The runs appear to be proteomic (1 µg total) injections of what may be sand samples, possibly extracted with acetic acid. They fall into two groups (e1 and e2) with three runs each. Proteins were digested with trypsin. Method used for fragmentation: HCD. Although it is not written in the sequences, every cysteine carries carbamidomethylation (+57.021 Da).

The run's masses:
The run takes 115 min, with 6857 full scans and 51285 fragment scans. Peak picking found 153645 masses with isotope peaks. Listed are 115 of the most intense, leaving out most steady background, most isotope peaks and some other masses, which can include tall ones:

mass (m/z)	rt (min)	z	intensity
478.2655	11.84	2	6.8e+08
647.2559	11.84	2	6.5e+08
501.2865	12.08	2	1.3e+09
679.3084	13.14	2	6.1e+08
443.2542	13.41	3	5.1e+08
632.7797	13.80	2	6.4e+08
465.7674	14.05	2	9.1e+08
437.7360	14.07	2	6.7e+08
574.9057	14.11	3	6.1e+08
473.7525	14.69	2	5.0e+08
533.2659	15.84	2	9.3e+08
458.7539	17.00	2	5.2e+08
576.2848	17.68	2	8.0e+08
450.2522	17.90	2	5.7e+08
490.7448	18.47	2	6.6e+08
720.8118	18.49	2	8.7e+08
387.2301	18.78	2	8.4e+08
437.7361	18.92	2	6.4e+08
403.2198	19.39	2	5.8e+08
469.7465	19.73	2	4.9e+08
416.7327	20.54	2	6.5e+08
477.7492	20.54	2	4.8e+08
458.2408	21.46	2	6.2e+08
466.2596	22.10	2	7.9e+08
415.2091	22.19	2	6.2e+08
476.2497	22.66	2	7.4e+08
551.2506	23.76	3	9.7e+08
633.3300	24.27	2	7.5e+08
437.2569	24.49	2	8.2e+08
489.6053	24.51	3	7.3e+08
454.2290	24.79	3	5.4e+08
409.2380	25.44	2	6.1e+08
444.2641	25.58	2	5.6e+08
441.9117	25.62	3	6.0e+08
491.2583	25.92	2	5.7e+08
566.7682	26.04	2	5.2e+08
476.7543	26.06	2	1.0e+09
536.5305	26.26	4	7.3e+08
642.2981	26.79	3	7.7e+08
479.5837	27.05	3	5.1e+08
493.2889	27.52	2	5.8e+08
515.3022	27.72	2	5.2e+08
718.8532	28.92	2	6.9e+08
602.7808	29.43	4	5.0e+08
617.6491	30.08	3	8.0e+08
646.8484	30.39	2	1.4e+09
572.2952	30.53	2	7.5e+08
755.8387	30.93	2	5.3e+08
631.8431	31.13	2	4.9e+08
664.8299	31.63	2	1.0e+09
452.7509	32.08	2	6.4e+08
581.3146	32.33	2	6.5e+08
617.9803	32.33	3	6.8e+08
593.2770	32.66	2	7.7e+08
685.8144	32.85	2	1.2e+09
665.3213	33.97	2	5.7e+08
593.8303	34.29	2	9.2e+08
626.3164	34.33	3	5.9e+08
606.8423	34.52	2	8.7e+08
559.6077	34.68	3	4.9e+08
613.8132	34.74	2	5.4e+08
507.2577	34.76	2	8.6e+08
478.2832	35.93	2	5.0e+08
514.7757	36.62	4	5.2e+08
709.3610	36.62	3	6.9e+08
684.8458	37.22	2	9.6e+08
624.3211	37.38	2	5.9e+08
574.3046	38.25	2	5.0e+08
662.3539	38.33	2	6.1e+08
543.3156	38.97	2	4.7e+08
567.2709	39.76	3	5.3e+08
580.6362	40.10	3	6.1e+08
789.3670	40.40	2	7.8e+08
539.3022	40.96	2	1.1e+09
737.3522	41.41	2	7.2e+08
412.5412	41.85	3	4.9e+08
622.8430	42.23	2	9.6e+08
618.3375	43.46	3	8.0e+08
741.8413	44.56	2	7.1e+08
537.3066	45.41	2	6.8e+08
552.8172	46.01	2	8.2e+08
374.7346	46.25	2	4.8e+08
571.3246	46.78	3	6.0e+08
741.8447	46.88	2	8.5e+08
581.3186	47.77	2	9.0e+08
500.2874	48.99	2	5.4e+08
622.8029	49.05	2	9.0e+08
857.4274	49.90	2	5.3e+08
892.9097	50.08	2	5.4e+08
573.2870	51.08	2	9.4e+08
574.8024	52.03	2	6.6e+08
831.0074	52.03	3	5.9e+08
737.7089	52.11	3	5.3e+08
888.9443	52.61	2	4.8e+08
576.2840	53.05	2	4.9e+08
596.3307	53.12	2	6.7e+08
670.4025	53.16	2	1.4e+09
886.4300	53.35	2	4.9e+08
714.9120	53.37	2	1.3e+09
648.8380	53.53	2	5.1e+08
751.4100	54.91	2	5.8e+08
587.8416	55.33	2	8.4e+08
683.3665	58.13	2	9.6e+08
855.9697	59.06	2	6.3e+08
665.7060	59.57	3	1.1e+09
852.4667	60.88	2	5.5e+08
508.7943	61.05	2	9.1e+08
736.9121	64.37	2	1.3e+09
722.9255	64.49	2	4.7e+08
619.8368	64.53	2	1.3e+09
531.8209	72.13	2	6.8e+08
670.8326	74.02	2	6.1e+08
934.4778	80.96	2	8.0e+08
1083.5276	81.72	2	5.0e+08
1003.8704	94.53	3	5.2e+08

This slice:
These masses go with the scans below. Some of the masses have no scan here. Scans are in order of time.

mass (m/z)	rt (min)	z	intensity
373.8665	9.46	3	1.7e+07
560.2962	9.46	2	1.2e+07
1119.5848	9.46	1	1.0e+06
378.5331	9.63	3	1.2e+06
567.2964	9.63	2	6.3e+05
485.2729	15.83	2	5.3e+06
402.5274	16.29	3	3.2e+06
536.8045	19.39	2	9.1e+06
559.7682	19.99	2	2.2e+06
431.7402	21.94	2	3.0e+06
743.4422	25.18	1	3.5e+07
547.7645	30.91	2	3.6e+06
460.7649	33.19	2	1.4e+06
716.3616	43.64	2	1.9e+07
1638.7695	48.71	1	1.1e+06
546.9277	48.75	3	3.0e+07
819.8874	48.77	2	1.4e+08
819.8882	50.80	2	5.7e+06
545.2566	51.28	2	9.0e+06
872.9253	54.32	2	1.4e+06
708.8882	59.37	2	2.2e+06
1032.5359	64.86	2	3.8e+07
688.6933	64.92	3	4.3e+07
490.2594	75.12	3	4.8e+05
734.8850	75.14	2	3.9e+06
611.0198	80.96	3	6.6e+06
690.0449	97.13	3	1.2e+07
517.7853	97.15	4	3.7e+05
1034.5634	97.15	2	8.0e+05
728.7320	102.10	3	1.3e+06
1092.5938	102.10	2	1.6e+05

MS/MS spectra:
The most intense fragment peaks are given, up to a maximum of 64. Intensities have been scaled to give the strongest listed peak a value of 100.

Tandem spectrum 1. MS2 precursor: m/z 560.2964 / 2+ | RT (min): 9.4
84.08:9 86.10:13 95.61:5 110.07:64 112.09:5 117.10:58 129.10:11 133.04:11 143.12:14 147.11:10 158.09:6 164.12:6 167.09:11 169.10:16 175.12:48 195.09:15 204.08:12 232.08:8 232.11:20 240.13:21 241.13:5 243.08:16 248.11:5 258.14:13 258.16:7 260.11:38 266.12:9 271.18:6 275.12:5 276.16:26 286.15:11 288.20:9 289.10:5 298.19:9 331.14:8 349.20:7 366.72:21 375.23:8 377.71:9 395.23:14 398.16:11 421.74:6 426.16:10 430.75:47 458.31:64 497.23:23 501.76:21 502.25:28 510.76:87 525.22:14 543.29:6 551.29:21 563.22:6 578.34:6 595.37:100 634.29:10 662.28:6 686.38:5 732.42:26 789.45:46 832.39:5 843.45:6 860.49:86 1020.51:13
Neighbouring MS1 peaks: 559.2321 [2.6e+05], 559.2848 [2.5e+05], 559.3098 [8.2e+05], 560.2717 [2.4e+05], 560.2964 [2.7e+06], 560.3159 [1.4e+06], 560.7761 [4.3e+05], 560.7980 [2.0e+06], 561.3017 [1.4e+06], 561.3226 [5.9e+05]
Peak labels:
175.12,y1 +R
288.20,y2 +I
458.31,y4 +GL
595.37,y5 +H
298.19,y5^2+
732.42,y6 +H
366.72,y6^2+
789.45,y7 +G
395.23,y7^2+
860.49,y8 +A
430.75,y8^2+
1020.51,y9 +C
510.76,y9^2+
260.11,b2 +VC
331.14,b3 +A
525.22,b5 +GH
662.28,b6 +H
832.39,b8 +GL
158.09,y1-17
271.18,y2-17
578.34,y5-17
843.45,y8-17
502.25,y9-17^2+
232.11,a2
497.23,a5
634.29,a6
551.29,precursor-18^2+
167.09,int(GH-28)
195.09,int(GH)
204.08,int(CA-28)
232.08,int(CA)
266.12,int(AGH)
275.12,int(HH)
289.10,int(CAG)
426.16,int(CAGH)
86.10,Imm-L/I
110.07,Imm-H
112.09,Imm-R-17
133.04,Imm-C(cam)
Suggested sequence: VCAGHHGLIR
Certainty: 0.99

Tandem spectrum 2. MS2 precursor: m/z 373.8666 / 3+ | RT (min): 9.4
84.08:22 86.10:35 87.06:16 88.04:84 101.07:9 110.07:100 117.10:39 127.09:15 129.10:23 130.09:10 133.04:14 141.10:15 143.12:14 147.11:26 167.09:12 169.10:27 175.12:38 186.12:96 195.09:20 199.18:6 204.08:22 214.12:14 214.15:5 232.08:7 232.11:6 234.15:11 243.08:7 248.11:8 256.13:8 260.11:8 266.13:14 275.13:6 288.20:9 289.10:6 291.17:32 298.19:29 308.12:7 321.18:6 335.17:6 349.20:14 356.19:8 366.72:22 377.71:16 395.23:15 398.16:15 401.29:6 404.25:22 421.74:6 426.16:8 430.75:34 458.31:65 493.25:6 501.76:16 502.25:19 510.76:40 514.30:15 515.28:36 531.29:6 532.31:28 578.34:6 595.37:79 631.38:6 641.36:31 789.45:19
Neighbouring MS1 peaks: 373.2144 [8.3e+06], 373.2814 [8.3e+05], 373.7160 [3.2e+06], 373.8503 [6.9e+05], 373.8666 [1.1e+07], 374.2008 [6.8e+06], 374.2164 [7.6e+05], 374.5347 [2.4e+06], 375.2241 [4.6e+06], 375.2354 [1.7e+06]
Same neutral mass as scan 1, at another charge and at about the same time. The peaks in common include scan 1's y4, y5, y5^2+, y6^2+, y7, y7^2+, y8^2+ and y9^2+.
Peak labels:
175.12,y1 +R
288.20,y2 +I
401.29,y3 +L
458.31,y4 +G
595.37,y5 +H
298.19,y5^2+
366.72,y6^2+ +H
789.45,y7 +G
395.23,y7^2+
430.75,y8^2+ +A
510.76,y9^2+ +C
260.11,b2 +VC
578.34,y5-17
502.25,y9-17^2+
232.11,a2
266.13,int(AGH)
289.10,int(CAG)
426.16,int(CAGH)
86.10,Imm-L/I
110.07,Imm-H
133.04,Imm-C(cam)
Suggested sequence: VCAGHHGLIR
Certainty: 0.99

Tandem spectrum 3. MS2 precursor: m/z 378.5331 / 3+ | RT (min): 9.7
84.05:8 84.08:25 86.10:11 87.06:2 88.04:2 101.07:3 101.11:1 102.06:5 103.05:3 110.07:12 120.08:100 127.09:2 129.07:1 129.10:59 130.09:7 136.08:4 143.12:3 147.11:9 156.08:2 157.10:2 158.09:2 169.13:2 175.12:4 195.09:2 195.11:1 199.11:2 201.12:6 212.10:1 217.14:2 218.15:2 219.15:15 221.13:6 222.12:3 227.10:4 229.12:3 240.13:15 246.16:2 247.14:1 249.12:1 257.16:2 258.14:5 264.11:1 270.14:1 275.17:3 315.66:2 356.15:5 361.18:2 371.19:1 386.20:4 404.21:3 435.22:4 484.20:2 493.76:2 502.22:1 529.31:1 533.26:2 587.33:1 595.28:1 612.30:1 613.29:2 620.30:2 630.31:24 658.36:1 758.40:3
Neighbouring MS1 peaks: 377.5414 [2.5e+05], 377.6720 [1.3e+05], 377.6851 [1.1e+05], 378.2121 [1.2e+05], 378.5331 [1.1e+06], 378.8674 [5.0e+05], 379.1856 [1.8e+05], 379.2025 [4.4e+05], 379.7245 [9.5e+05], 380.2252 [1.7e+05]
Peak labels:
147.11,y1 +K
275.17,y2 +Q
404.21,y3 +E
533.26,y4 +E
630.31,y5 +P
315.66,y5^2+
758.40,y6 +K
493.76,y8^2+ +VE
247.14,b2 +FV
129.10,y1-18
130.09,y1-17
257.16,y2-18
258.14,y2-17
386.20,y3-18
612.30,y5-18
613.29,y5-17
371.19,y6-17^2+
435.22,y7-18^2+
219.15,a2
199.11,int(PE-28)
201.12,int(VE-28)
227.10,int(PE)
229.12,int(VE)
356.15,int(PEE)
84.05,Imm-E-18
84.08,Imm-K-17
101.07,Imm-Q
101.11,Imm-K
102.06,Imm-E
120.08,Imm-F
Suggested sequence: FVEKPEEQK
Certainty: 0.99

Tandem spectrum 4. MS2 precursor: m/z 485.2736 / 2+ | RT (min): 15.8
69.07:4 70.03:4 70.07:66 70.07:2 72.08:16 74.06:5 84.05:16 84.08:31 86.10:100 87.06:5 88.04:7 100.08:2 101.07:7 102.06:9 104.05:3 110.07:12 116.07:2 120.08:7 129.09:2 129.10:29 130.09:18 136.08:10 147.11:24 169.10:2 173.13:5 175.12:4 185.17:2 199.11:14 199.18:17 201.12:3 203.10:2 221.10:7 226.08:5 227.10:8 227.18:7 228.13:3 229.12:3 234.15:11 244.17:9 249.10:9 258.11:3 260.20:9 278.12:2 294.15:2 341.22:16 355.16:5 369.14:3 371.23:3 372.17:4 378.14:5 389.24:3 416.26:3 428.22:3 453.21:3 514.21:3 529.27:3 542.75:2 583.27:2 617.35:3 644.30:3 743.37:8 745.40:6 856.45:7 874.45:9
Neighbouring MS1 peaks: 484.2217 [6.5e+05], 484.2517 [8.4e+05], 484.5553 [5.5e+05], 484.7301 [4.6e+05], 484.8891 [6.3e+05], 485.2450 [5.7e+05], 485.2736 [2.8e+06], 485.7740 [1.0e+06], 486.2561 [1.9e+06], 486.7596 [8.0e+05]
Peak labels:
147.11,y1 +K
234.15,y2 +S
428.22,y4 +HG
529.27,y5 +T
644.30,y6 +D
743.37,y7 +V
856.45,y8 +L
227.18,b2 +IL
129.10,y1-18
130.09,y1-17
199.18,a2
453.21,int(VDTH)
72.08,Imm-V
74.06,Imm-T
84.08,Imm-K-17
86.10,Imm-L/I
88.04,Imm-D
110.07,Imm-H
Suggested sequence: ILVDTHGSK
Certainty: 0.99

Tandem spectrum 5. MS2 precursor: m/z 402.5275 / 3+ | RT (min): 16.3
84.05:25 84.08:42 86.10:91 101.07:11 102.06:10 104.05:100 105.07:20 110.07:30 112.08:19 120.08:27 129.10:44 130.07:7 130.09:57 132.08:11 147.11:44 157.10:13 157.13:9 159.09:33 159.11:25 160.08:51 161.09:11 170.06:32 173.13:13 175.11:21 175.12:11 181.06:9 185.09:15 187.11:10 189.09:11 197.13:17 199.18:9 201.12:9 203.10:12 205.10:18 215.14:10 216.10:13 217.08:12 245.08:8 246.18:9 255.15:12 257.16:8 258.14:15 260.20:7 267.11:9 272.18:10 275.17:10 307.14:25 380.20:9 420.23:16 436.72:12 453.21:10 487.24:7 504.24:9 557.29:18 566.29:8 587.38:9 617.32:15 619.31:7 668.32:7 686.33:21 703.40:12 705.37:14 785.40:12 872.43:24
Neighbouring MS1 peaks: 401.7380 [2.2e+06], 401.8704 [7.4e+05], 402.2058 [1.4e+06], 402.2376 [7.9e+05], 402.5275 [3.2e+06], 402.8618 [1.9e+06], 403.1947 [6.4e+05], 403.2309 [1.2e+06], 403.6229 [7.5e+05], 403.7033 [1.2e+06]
Peak labels:
147.11,y1 +K
307.14,y2 +C
420.23,y3 +L
557.29,y4 +H
686.33,y5 +E
785.40,y6 +V
872.43,y7 +S
436.72,y7^2+
487.24,y8^2+ +T
129.10,y1-18
130.09,y1-17
668.32,y5-18
205.10,a2
380.20,int(EHL)
453.21,int(SVEH)
84.05,Imm-E-18
84.08,Imm-K-17
86.10,Imm-L/I
102.06,Imm-E
104.05,Imm-M
110.07,Imm-H
Suggested sequence: MTTSVEHLCK
Certainty: 0.99

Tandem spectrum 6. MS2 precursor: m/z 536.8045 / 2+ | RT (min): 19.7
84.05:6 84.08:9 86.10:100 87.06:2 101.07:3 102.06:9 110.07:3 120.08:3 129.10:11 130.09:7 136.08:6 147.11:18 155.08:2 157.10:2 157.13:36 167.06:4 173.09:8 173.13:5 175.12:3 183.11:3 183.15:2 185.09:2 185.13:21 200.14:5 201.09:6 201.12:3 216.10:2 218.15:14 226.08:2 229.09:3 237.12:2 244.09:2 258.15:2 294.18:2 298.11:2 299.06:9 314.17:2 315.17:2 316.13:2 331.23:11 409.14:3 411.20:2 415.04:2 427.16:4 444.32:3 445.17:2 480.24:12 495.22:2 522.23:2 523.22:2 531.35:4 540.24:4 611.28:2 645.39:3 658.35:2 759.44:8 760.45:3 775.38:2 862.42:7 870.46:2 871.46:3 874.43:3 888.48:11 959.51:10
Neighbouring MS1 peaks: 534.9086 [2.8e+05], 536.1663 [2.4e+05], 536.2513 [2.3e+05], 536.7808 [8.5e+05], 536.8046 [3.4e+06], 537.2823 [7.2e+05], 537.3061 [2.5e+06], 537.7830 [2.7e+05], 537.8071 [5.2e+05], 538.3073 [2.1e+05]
Peak labels:
147.11,y1 +K
218.15,y2 +A
331.23,y3 +I
444.32,y4 +I
531.35,y5 +S
645.39,y6 +N
759.44,y7 +N
888.48,y8 +E
959.51,y9 +A
185.13,b2 +LA
314.17,b3 +E
129.10,y1-18
130.09,y1-17
200.14,y2-18
201.12,y2-17
870.46,y8-18
871.46,y8-17
611.28,b6-18
157.13,a2
173.09,int(AE-28)
201.09,int(AE)
216.10,int(EN-28)
226.08,int(EN-18)
229.09,int(NN)
244.09,int(EN)
298.11,int(NNS-18)
315.17,int(NSI)
316.13,int(NNS)
445.17,int(ENNS)
84.05,Imm-E-18
84.08,Imm-K-17
86.10,Imm-L/I
87.06,Imm-N
102.06,Imm-E
Suggested sequence: LAENNSIIAK
Certainty: 0.99

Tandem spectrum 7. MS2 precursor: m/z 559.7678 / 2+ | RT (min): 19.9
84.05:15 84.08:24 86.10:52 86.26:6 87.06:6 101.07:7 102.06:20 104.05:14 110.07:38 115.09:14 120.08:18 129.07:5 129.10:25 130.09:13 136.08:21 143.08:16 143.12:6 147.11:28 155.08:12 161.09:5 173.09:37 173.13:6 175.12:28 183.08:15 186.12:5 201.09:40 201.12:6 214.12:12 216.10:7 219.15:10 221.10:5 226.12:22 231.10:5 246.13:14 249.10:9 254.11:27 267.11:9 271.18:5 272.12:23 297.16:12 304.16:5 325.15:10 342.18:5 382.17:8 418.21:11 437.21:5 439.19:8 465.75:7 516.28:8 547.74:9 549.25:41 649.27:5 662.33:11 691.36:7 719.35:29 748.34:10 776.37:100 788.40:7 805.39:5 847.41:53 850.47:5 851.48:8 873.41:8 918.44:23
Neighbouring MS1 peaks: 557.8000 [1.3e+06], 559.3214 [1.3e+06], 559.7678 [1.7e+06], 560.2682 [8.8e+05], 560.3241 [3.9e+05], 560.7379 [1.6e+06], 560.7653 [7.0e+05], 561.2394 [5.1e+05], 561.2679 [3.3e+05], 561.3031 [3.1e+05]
Peak labels:
175.12,y1 +R
304.16,y2 +E
418.21,y3 +N
549.25,y4 +M
662.33,y5 +I
719.35,y6 +G
776.37,y7 +G
847.41,y8 +A
918.44,y9 +A
201.09,b2 +EA
272.12,b3 +A
183.08,b2-18
254.11,b3-18
325.15,b4-18
382.17,b5-18
439.19,b6-18
102.06,a1
173.09,a2
101.07,int(AG-28)
115.09,int(AA-28)
129.07,int(AG)
143.08,int(AA)
214.12,int(AAA)
84.05,Imm-E-18
86.10,Imm-L/I
87.06,Imm-N
104.05,Imm-M
Suggested sequence: EAAAGGIMNER
Certainty: 0.99

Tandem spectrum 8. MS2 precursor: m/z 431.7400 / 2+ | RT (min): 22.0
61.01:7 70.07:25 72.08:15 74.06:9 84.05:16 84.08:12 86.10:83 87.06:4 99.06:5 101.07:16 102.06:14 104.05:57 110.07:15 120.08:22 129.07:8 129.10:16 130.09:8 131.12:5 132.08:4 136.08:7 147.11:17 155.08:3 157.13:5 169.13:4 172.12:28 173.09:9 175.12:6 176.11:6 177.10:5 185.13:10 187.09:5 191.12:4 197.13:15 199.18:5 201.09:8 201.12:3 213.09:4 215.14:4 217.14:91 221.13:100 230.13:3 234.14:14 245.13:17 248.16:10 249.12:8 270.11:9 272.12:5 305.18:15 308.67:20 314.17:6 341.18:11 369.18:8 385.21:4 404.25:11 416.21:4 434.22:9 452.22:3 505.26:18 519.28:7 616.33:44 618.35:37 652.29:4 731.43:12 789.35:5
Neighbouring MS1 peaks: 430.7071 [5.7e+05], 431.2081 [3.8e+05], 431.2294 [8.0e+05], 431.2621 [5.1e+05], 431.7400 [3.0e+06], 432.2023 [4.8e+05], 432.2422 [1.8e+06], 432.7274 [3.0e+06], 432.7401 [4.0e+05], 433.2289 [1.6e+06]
Peak labels:
147.11,y1 +K
234.14,y2 +S
305.18,y3 +A
434.22,y4 +E
505.26,y5 +A
618.35,y6 +L
731.43,y7 +L
245.13,b2 +ML
129.10,y1-18
130.09,y1-17
416.21,y4-18
217.14,a2
272.12,int(AEA)
314.17,int(LAE)
385.21,int(LAEA)
84.05,Imm-E-18
84.08,Imm-K-17
86.10,Imm-L/I
102.06,Imm-E
104.05,Imm-M
Suggested sequence: MLLAEASK
Certainty: 0.99

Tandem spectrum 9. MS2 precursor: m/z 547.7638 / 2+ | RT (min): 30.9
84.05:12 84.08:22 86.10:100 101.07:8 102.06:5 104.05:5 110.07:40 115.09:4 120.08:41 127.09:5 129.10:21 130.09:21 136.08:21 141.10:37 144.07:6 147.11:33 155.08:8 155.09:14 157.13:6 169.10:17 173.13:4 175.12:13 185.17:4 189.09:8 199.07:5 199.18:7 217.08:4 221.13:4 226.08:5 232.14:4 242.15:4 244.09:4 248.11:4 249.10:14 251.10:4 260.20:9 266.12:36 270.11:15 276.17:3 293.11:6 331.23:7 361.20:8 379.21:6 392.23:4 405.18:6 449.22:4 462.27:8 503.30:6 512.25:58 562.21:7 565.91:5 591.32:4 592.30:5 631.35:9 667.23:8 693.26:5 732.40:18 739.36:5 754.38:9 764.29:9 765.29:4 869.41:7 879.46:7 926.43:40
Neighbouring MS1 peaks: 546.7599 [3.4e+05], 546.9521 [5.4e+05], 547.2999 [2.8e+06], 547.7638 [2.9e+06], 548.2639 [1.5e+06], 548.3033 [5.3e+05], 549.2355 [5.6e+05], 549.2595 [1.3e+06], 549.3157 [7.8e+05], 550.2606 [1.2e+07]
Peak labels:
147.11,y1 +K
260.20,y2 +I
331.23,y3 +A
462.27,y4 +M
591.32,y5 +E
754.38,y6 +Y
869.41,y7 +D
926.43,y8 +G
512.25,y9^2+ +P
169.10,b2 +AP
764.29,b7
129.10,y1-18
130.09,y1-17
141.10,a2
127.09,int(PG-28)
155.08,int(PG)
270.11,int(PGD)
293.11,int(YE)
562.21,int(PGDYE)
693.26,int(PGDYEM)
84.05,Imm-E-18
84.08,Imm-K-17
86.10,Imm-L/I
102.06,Imm-E
104.05,Imm-M
136.08,Imm-Y
Suggested sequence: APGDYEMAIK
Certainty: 0.99

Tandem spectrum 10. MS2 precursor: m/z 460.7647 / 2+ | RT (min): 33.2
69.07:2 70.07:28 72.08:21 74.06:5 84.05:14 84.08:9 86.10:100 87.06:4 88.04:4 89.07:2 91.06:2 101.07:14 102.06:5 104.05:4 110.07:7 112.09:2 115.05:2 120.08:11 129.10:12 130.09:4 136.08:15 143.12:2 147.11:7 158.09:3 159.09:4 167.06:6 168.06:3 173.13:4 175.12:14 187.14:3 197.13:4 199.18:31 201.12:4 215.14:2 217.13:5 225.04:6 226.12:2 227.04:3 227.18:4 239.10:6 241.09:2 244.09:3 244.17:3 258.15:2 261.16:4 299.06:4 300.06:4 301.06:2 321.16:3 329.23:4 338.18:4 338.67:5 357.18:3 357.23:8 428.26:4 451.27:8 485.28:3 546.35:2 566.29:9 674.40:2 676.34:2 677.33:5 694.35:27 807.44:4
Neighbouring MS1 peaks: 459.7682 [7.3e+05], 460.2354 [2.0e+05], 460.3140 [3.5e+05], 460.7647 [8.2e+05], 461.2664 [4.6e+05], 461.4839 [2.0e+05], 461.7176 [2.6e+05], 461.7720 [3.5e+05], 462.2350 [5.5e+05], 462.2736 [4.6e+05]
Peak labels:
175.12,y1 +R
338.18,y2 +Y
451.27,y3 +L
566.29,y4 +D
694.35,y5 +Q
807.44,y6 +I
227.18,b2 +LI
158.09,y1-17
321.16,y2-17
676.34,y5-18
677.33,y5-17
338.67,y5-18^2+
199.18,a2
244.09,int(QD)
357.18,int(IQD)
84.05,Imm-Q-17
86.10,Imm-L/I
88.04,Imm-D
101.07,Imm-Q
112.09,Imm-R-17
136.08,Imm-Y
Suggested sequence: LIQDLYR
Certainty: 0.99

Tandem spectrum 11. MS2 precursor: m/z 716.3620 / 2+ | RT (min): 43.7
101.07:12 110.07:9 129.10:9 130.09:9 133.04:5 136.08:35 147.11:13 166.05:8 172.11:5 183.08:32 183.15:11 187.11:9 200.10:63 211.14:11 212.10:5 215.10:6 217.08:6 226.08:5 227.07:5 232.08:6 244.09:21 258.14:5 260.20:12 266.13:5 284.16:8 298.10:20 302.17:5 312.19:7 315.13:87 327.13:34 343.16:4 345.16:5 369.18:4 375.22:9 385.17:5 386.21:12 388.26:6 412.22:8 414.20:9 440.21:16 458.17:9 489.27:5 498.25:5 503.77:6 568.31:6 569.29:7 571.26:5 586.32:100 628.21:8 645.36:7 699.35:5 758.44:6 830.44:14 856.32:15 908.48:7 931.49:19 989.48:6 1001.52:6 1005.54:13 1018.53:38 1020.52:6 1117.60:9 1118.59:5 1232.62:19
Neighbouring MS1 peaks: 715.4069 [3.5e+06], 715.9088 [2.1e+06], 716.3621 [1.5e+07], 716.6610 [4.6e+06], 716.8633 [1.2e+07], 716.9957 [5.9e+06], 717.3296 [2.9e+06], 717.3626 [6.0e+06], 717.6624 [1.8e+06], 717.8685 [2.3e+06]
Peak labels:
147.11,y1 +K
260.20,y2 +L
375.22,y3 +D
489.27,y4 +N
586.32,y5 +P
830.44,y7 +LM
931.49,y8 +T
1018.53,y9 +S
1117.60,y10 +V
1232.62,y11 +D
200.10,b2 +AQ
315.13,b3 +D
414.20,b4 +V
129.10,y1-18
130.09,y1-17
568.31,y5-18
569.29,y5-17
699.35,y6-18
183.08,b2-17
298.10,b3-17
172.11,a2
386.21,a4
187.11,int(VS)
212.10,int(PN)
215.10,int(DV)
244.09,int(QD)
284.16,int(STL-18)
302.17,int(STL)
327.13,int(PND)
343.16,int(QDV)
440.21,int(PNDL)
458.17,int(MPND)
101.07,Imm-Q
Suggested sequence: AQDVSTLMPNDLK
Certainty: 0.99

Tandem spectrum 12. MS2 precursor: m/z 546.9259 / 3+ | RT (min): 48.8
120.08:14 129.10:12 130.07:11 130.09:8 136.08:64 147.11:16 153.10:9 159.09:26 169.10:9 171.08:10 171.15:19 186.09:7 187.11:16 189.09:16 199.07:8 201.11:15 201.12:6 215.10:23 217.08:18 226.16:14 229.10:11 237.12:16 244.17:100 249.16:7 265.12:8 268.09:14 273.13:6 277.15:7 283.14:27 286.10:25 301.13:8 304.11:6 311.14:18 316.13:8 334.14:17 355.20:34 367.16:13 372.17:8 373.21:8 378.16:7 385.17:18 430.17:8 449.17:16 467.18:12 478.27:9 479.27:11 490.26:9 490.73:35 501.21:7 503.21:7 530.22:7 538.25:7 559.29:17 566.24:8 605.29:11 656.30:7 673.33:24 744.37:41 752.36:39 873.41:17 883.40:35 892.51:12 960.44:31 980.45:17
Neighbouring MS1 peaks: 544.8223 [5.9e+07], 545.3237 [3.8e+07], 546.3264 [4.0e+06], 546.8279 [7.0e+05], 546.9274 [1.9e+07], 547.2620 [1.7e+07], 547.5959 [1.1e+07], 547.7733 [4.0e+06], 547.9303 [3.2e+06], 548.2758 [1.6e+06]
Peak labels:
147.11,y1 +K
244.17,y2 +P
373.21,y3 +E
187.11,y3^2+
559.29,y4 +W
673.33,y5 +N
744.37,y6 +A
873.41,y7 +E
960.44,y8 +S
215.10,b2 +VD
566.24,b5 +STY
129.10,y1-18
130.09,y1-17
226.16,y2-18
355.20,y3-18
656.30,y5-17
385.17,b4-18
538.25,a5
171.08,int(ST-18)
186.09,int(AN)
189.09,int(ST)
199.07,int(SE-18)
201.12,int(LS)
217.08,int(SE)
237.12,int(TY-28)
249.16,int(YL-28)
265.12,int(TY)
273.13,int(NW-28)
277.15,int(YL)
286.10,int(DST-18)
301.13,int(NW)
304.11,int(DST)
316.13,int(WE)
372.17,int(ANW)
430.17,int(NWE)
467.18,int(DSTY)
501.21,int(EANW)
136.08,Imm-Y
159.09,Imm-W
Suggested sequence: VDSTYLSEANWEPK
Certainty: 0.99

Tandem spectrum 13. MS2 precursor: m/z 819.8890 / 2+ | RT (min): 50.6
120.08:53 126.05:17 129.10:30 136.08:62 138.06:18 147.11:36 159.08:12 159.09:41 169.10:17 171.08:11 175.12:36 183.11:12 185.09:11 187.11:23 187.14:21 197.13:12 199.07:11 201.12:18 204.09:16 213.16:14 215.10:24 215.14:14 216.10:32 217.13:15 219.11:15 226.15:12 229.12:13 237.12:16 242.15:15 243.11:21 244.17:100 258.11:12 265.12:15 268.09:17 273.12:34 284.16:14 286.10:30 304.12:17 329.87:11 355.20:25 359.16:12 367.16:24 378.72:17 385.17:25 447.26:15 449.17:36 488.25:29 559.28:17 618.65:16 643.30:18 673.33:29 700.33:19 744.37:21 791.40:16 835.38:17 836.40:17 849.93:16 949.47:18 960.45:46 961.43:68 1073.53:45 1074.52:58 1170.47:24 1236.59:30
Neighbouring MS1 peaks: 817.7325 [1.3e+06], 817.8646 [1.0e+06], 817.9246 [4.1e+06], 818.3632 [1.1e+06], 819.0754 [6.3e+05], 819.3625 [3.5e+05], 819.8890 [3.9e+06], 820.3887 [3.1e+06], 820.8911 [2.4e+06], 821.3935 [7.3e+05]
The same neutral mass as scan 12, at another charge, but 2 min later. Shared peaks include that scan's b2, y1, y2, y4, y5, y6 and y8.
Peak labels:
147.11,y1 +K
244.17,y2 +P
559.28,y4 +WE
673.33,y5 +N
744.37,y6 +A
960.45,y8 +SE
1073.53,y9 +L
1236.59,y10 +Y
215.10,b2 +VD
129.10,y1-18
226.15,y2-18
355.20,y3-18
385.17,b4-18
187.11,a2
286.10,int(DST-18)
304.12,int(DST)
136.08,Imm-Y
159.09,Imm-W
Suggested sequence: VDSTYLSEANWEPK
Certainty: 0.99

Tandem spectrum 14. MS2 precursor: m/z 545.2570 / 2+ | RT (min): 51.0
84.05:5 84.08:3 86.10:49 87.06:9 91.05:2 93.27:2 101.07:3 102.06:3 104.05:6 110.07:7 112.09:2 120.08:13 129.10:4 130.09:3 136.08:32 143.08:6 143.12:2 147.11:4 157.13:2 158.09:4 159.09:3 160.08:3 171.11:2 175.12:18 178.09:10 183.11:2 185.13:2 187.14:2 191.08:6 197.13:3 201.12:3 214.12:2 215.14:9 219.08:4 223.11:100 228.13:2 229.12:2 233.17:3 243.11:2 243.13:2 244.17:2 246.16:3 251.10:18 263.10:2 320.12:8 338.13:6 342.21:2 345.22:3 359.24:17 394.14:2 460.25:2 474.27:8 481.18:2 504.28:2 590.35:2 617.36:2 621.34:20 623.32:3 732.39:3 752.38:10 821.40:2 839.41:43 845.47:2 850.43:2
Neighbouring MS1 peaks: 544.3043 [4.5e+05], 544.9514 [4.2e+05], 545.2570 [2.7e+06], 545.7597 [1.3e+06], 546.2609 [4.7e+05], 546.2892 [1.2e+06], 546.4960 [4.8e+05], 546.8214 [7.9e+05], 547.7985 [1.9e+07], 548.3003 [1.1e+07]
Peak labels:
175.12,y1 +R
246.16,y2 +A
359.24,y3 +L
474.27,y4 +D
621.34,y5 +F
752.38,y6 +M
839.41,y7 +S
251.10,b2 +SY
338.13,b3 +S
158.09,y1-17
342.21,y3-17
821.40,y7-18
320.12,b3-18
223.11,a2
157.13,int(LA-28)
185.13,int(LA)
191.08,int(SM-28)
201.12,int(DL-28)
219.08,int(SM)
229.12,int(DL)
263.10,int(FD)
394.14,int(MFD)
481.18,int(SMFD)
86.10,Imm-L/I
104.05,Imm-M
112.09,Imm-R-17
120.08,Imm-F
136.08,Imm-Y
Suggested sequence: SYSMFDLAR
Certainty: 0.99

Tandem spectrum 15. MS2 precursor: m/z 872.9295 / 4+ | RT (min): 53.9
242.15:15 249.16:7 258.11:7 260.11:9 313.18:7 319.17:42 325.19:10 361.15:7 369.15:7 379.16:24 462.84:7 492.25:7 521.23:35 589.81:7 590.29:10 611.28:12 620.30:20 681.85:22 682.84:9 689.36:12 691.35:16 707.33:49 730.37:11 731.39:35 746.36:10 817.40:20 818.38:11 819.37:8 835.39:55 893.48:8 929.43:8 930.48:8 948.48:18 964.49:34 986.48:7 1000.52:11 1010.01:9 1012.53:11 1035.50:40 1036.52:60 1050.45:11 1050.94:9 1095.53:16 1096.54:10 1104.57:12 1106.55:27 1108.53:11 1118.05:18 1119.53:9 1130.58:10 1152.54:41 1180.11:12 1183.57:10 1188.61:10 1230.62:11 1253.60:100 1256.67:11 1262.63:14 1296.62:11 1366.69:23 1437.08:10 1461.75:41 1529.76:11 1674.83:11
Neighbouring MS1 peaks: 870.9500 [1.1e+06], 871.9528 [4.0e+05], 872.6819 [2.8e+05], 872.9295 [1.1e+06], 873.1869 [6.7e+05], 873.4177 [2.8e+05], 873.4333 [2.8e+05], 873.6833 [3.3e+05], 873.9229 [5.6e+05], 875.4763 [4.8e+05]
Peak labels:
319.17,y3 +GSR
521.23,y5 +SD
620.30,y6 +V
707.33,y7 +S
835.39,y8 +Q
948.48,y9 +L
1035.50,y10 +S
1106.55,y11 +A
1253.60,y12 +F
242.15,b2 +IQ
313.18,b3 +A
681.85,b12^2+
1461.75,b13 +V
731.39,b13^2+
893.48,b16^2+ +PLN
1036.52,b19^2+ +DNG
691.35,b19^3+
1118.05,b20^2+ +Y
818.38,y8-17
930.48,y9-18
325.19,int(PLN)
611.28,int(PLNDNG)
Suggested sequence: IQAVYHVTQHANVPLNDNGYFASLQSVSDGSR at M+1
Certainty: 0.85

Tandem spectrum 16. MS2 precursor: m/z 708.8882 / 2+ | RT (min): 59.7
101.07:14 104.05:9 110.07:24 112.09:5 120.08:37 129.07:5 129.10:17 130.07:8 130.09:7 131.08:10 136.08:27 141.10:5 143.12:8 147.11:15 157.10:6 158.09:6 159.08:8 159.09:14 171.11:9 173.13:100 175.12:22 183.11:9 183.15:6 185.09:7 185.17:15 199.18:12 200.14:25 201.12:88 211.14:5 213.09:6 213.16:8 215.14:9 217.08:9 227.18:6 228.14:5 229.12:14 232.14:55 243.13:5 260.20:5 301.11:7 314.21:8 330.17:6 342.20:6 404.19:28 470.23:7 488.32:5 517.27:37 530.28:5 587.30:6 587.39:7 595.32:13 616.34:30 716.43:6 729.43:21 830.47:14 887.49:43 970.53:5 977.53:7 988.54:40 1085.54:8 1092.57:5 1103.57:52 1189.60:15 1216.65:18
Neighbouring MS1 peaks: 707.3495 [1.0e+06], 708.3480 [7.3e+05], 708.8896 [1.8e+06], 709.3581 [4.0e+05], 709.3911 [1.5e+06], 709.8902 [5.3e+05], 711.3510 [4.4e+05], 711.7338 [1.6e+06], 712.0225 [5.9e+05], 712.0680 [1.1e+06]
Peak labels:
175.12,y1 +R
232.14,y2 +G
404.19,y4 +GD
517.27,y5 +L
616.34,y6 +V
729.43,y7 +L
830.47,y8 +T
887.49,y9 +G
988.54,y10 +T
1103.57,y11 +D
1216.65,y12 +L
201.12,b2 +SL
314.21,b3 +L
530.28,b5 +DT
587.30,b6 +G
158.09,y1-17
970.53,y10-18
183.11,b2-18
173.13,a2
131.08,int(TG-28)
143.12,int(LG-28)
159.08,int(TG)
171.11,int(LG)
185.17,int(LV-28)
199.18,int(LL-28)
213.16,int(LV)
215.14,int(TL)
217.08,int(DT)
227.18,int(LL)
229.12,int(LD)
330.17,int(LDT)
342.20,int(LLD)
112.09,Imm-R-17
Suggested sequence: SLLDTGTLVLGDGR
Certainty: 0.99

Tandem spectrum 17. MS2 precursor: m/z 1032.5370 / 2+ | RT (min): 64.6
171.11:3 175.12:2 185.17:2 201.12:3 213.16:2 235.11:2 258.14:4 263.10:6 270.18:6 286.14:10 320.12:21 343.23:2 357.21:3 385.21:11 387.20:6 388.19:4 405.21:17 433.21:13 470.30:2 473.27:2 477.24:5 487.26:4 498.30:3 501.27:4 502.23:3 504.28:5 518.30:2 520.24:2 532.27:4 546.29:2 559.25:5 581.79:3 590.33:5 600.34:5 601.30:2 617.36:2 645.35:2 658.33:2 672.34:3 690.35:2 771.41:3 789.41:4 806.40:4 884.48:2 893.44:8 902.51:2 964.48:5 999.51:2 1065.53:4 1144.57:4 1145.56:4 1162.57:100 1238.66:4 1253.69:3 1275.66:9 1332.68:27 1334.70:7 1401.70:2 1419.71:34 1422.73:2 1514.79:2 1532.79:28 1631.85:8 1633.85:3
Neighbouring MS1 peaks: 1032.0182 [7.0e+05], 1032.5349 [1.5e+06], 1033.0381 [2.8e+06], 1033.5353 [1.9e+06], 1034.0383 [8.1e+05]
Peak labels:
175.12,y1 +R
477.24,y4 +SQS
590.33,y5 +L
806.40,y7 +SE
893.44,y8 +S
964.48,y9 +A
1065.53,y10 +T
1162.57,y11 +P
581.79,y11^2+
1275.66,y12 +L
1332.68,y13 +G
1419.71,y14 +S
1532.79,y15 +L
1631.85,y16 +V
263.10,b2 +FD
320.12,b3 +G
433.21,b4 +L
532.27,b5 +V
645.35,b6 +L
789.41,b8 +SG
902.51,b9 +L
1144.57,y11-18
1145.56,y11-17
658.33,y13-17^2+
1401.70,y14-18
1514.79,y15-18
771.41,b8-18
884.48,b9-18
235.11,a2
405.21,a4
504.28,a5
171.11,int(GL)
185.17,int(LV-28)
201.12,int(LS)
213.16,int(LV)
258.14,int(LSG)
270.18,int(GLV)
286.14,int(DGL)
357.21,int(VLSG)
385.21,int(DGLV)
Suggested sequence: FDGLVLSGLPTASSELSQSR
Certainty: 0.99

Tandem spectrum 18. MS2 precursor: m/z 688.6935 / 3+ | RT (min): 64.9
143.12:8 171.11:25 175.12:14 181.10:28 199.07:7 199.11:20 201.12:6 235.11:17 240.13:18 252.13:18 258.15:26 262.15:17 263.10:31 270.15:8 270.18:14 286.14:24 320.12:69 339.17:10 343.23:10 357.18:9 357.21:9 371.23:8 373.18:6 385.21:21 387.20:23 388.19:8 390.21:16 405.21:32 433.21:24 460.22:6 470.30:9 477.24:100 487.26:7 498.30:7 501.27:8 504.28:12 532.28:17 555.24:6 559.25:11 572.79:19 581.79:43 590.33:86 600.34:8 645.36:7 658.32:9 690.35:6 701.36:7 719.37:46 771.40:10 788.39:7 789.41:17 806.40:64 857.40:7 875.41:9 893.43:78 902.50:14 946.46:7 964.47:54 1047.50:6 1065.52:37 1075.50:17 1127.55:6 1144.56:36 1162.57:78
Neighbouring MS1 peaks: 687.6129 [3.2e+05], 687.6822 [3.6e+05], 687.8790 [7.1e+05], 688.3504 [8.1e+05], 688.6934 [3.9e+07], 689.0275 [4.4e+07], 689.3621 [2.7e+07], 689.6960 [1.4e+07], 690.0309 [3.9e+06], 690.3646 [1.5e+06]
Same neutral mass as scan 17, in a different charge state and at about the same time. Recurring here: scan 17's y4, y5, y7, y8, y9, y10, y11 and y11^2+.
Peak labels:
175.12,y1 +R
262.15,y2 +S
390.21,y3 +Q
477.24,y4 +S
590.33,y5 +L
719.37,y6 +E
806.40,y7 +S
893.43,y8 +S
964.47,y9 +A
1065.52,y10 +T
1162.57,y11 +P
581.79,y11^2+
263.10,b2 +FD
320.12,b3 +G
433.21,b4 +L
532.28,b5 +V
645.36,b6 +L
789.41,b8 +SG
902.50,b9 +L
373.18,y3-17
460.22,y4-17
701.36,y6-18
788.39,y7-18
946.46,y9-18
1047.50,y10-18
1144.56,y11-18
572.79,y11-18^2+
658.32,y13-17^2+
771.40,b8-18
235.11,a2
405.21,a4
504.28,a5
143.12,int(GL-28)
171.11,int(GL)
181.10,int(PT-18)
199.11,int(PT)
201.12,int(LS)
240.13,int(LSG-18)
258.15,int(LSG)
270.18,int(GLV)
286.14,int(DGL)
357.18,int(PTAS)
357.21,int(VLSG)
371.23,int(LSGL)
385.21,int(DGLV)
Suggested sequence: FDGLVLSGLPTASSELSQSR
Certainty: 0.99

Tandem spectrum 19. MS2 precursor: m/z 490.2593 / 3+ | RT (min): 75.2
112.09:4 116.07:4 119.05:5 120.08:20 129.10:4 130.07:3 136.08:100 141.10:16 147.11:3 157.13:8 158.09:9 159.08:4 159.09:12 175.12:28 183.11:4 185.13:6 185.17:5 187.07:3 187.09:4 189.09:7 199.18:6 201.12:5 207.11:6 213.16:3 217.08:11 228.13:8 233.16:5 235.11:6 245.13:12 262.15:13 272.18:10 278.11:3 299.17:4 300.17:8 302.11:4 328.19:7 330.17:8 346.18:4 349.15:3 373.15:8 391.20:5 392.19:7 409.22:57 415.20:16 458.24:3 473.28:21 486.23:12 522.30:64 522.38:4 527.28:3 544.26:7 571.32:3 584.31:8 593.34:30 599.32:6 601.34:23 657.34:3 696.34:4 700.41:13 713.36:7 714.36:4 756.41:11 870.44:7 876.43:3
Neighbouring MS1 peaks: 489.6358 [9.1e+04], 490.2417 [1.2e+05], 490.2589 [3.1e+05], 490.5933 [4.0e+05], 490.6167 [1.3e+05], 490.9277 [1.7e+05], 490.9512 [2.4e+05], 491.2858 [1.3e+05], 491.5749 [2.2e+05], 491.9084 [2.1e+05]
Peak labels:
175.12,y1 +R
262.15,y2 +S
409.22,y3 +F
522.30,y4 +I
593.34,y5 +A
756.41,y6 +Y
870.44,y7 +N
415.20,b3 +LWD
486.23,b4 +A
599.32,b5 +L
713.36,b6 +N
876.43,b7 +Y
158.09,y1-17
245.13,y2-17
392.19,y3-17
696.34,b6-17
272.18,a2
458.24,a4
571.32,a5
157.13,int(AL-28)
159.08,int(DA-28)
185.13,int(AL)
187.07,int(DA)
207.11,int(YA-28)
228.13,int(LN)
235.11,int(YA)
278.11,int(NY)
299.17,int(ALN)
302.11,int(WD)
349.15,int(NYA)
373.15,int(WDA)
112.09,Imm-R-17
120.08,Imm-F
136.08,Imm-Y
159.09,Imm-W
Suggested sequence: LWDALNYAIFSR
Certainty: 0.99
Further peaks fit a co-eluting peptide: SEIVDILVQGLQR (3+, m/z 490.62): b2 217.08, b3 330.17, y4 473.28, b5 544.26, y5 601.34, y6 700.41

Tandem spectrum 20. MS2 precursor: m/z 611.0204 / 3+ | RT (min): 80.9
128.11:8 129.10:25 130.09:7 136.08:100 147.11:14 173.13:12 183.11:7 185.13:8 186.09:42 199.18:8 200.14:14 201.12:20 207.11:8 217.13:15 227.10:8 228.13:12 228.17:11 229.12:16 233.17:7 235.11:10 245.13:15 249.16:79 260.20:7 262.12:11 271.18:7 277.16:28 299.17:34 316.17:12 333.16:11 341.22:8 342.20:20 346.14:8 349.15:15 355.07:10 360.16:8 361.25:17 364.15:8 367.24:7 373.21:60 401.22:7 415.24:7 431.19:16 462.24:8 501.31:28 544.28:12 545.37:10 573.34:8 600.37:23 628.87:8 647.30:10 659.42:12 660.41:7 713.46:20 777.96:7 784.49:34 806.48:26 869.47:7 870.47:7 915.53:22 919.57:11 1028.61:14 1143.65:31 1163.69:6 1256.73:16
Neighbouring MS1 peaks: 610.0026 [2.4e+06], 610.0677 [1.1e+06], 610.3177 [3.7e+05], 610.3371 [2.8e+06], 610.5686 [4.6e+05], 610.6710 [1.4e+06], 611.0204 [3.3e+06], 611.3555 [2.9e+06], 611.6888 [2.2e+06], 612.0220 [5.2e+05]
Peak labels:
147.11,y1 +K
373.21,y3 +PE
501.31,y4 +K
600.37,y5 +V
713.46,y6 +I
784.49,y7 +A
915.53,y8 +M
1028.61,y9 +L
1143.65,y10 +D
1256.73,y11 +L
628.87,y11^2+
777.96,y14^2+ +ANL
277.16,b2 +LY
462.24,b4 +AN
129.10,y1-18
130.09,y1-17
249.16,a2
185.13,int(AI)
186.09,int(AN)
200.14,int(NL-28)
201.12,int(LD-28)
207.11,int(YA-28)
227.10,int(PE)
228.13,int(NL)
228.17,int(VK)
229.12,int(LD)
235.11,int(YA)
245.13,int(LM)
299.17,int(ANL)
316.17,int(LMA)
341.22,int(NLL)
342.20,int(LLD)
349.15,int(YAN)
360.16,int(DLM)
415.24,int(MAIV)
431.19,int(DLMA)
136.08,Imm-Y
Suggested sequence: LYANLLDLMAIVKPEK
Certainty: 0.99

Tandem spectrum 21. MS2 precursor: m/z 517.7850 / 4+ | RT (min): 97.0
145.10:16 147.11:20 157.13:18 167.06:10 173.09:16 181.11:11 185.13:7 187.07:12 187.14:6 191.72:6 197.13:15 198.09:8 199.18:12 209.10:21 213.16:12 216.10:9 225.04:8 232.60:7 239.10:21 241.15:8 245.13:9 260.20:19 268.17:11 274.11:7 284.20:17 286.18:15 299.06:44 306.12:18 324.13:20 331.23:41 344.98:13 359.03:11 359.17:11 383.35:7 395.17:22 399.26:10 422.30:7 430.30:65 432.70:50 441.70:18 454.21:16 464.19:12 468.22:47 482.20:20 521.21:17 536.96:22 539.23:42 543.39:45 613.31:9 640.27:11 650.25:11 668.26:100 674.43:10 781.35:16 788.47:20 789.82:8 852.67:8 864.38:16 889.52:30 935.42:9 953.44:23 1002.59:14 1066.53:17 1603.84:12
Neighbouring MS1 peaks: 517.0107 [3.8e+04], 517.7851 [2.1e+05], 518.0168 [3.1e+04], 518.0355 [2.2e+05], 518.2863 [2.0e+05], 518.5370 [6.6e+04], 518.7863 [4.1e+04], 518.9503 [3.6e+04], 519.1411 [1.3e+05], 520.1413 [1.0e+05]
Peak labels:
147.11,y1 +K
260.20,y2 +I
331.23,y3 +A
430.30,y4 +V
543.39,y5 +L
674.43,y6 +M
788.47,y7 +N
889.52,y8 +T
1002.59,y9 +L
209.10,b2 +HA
324.13,b3 +D
395.17,b4 +A
198.09,b4^2+
482.20,b5 +S
539.23,b6 +G
668.26,b7 +E
781.35,b8 +L
441.70,b9^2+ +T
953.44,b10 +A
306.12,b3-18
464.19,b5-18
232.60,b5-18^2+
521.21,b6-18
650.25,b7-18
864.38,b9-18
432.70,b9-18^2+
935.42,b10-18
468.22,b10-18^2+
181.11,a2
640.27,a7
145.10,int(TA-28)
157.13,int(AL-28)
173.09,int(TA)
185.13,int(AL)
187.07,int(AD)
213.16,int(LV)
216.10,int(TN)
245.13,int(ML)
268.17,int(LTA-18)
274.11,int(DAS)
284.20,int(LVA)
286.18,int(LTA)
359.17,int(NML)
399.26,int(LTAL)
Suggested sequence: HADASGELTALLTNMLVAIK
Certainty: 0.99

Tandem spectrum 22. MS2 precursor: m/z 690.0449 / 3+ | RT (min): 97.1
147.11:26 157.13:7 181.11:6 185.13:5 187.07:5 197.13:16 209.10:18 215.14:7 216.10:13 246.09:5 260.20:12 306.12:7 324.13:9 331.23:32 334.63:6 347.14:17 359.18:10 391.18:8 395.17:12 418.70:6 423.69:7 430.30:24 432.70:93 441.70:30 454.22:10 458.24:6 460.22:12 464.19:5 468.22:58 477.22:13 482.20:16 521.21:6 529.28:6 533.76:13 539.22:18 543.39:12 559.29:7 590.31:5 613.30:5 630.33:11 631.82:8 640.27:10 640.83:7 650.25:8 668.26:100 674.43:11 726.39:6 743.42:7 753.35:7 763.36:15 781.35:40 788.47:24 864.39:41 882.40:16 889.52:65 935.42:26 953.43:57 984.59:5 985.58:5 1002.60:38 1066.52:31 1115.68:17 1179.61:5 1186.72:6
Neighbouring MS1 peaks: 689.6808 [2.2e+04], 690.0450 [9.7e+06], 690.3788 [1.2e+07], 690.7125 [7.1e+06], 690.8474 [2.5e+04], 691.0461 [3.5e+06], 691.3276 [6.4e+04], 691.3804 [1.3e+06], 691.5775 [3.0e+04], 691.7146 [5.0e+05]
The same neutral mass as scan 21, in a different charge state and at about the same time. Shared peaks include that scan's y2, y3, y4, y5, y6, y7, y8 and y9.
Peak labels:
147.11,y1 +K
260.20,y2 +I
331.23,y3 +A
430.30,y4 +V
543.39,y5 +L
674.43,y6 +M
788.47,y7 +N
889.52,y8 +T
1002.60,y9 +L
1115.68,y10 +L
1186.72,y11 +A
209.10,b2 +HA
324.13,b3 +D
395.17,b4 +A
482.20,b5 +S
539.22,b6 +G
668.26,b7 +E
334.63,b7^2+
781.35,b8 +L
391.18,b8^2+
882.40,b9 +T
441.70,b9^2+
953.43,b10 +A
477.22,b10^2+
1066.52,b11 +L
533.76,b11^2+
1179.61,b12 +L
590.31,b12^2+
640.83,b13^2+ +T
763.36,b15^2+ +NM
984.59,y9-18
985.58,y9-17
306.12,b3-18
464.19,b5-18
521.21,b6-18
650.25,b7-18
864.39,b9-18
432.70,b9-18^2+
935.42,b10-18
468.22,b10-18^2+
631.82,b13-18^2+
181.11,a2
640.27,a7
753.35,a8
157.13,int(AL-28)
185.13,int(AL)
187.07,int(AD)
197.13,int(LT-18)
215.14,int(LT)
216.10,int(TN)
246.09,int(NM)
347.14,int(TNM)
359.18,int(NML)
458.24,int(NMLV)
460.22,int(LTNM)
Suggested sequence: HADASGELTALLTNMLVAIK
Certainty: 0.99

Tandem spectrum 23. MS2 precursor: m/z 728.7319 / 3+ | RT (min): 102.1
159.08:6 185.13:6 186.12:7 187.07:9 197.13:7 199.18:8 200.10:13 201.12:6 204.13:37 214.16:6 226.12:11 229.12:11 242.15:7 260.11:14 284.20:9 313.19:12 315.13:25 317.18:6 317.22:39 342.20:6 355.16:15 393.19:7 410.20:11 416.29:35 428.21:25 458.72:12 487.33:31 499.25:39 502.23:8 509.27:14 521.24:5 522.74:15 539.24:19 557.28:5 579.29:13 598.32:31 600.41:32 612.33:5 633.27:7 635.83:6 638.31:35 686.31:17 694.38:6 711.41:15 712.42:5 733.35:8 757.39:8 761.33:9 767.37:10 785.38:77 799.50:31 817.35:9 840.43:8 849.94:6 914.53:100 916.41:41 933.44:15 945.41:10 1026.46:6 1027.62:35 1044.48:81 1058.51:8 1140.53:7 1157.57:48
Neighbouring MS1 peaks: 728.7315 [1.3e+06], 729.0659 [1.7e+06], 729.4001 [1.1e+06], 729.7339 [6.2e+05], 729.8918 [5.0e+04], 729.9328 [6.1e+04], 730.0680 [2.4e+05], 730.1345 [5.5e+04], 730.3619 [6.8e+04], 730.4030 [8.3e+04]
Peak labels:
204.13,y2 +GK
317.22,y3 +L
416.29,y4 +V
487.33,y5 +A
600.41,y6 +L
799.50,y8 +AQ
914.53,y9 +D
1027.62,y10 +I
197.13,b2 +VP
509.27,b5 +SPQ
638.31,b6 +E
785.38,b7 +F
1044.48,b9 +MQ
1157.57,b10 +L
186.12,y2-18
767.37,b7-18
757.39,a7
159.08,int(DA-28)
185.13,int(LA)
187.07,int(DA)
200.10,int(AQ)
201.12,int(ID-28)
214.16,int(QL-28)
226.12,int(PQ)
229.12,int(ID)
242.15,int(QL)
260.11,int(MQ)
284.20,int(LAV)
313.19,int(AQL)
315.13,int(DAQ)
342.20,int(LID)
355.16,int(PQE)
410.20,int(PSPQ)
428.21,int(IDAQ)
502.23,int(PQEF)
539.24,int(PSPQE)
633.27,int(PQEFM)
686.31,int(PSPQEF)
761.33,int(PQEFMQ)
Suggested sequence: VPSPQEFMQLIDAQLAVLGK
Certainty: 0.90
Alternative assignments: PVSPQEFMQLIDAQLAVLGK [0.10]

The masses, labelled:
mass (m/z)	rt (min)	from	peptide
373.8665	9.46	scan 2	VCAGHHGLIR
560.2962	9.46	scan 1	VCAGHHGLIR
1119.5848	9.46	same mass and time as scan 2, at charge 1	VCAGHHGLIR
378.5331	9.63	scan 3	FVEKPEEQK
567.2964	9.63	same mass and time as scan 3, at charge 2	FVEKPEEQK
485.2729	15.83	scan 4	ILVDTHGSK
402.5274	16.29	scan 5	MTTSVEHLCK
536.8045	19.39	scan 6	LAENNSIIAK
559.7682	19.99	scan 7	EAAAGGIMNER
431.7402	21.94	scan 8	MLLAEASK
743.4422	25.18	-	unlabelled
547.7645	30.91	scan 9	APGDYEMAIK
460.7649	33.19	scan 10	LIQDLYR
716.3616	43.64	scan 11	AQDVSTLMPNDLK
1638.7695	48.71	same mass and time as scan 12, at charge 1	VDSTYLSEANWEPK
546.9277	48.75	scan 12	VDSTYLSEANWEPK
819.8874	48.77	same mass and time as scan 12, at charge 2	VDSTYLSEANWEPK
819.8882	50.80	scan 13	VDSTYLSEANWEPK
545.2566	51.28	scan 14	SYSMFDLAR
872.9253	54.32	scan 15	IQAVYHVTQHANVPLNDNGYFASLQSVSDGSR at M+1
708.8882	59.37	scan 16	SLLDTGTLVLGDGR
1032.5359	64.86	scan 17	FDGLVLSGLPTASSELSQSR
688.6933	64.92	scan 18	FDGLVLSGLPTASSELSQSR
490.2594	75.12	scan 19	LWDALNYAIFSR
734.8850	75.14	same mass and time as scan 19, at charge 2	LWDALNYAIFSR
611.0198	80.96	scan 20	LYANLLDLMAIVKPEK
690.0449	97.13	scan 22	HADASGELTALLTNMLVAIK
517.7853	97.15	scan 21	HADASGELTALLTNMLVAIK
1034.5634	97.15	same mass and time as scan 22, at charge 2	HADASGELTALLTNMLVAIK
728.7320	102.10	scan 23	VPSPQEFMQLIDAQLAVLGK
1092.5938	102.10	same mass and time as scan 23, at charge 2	VPSPQEFMQLIDAQLAVLGK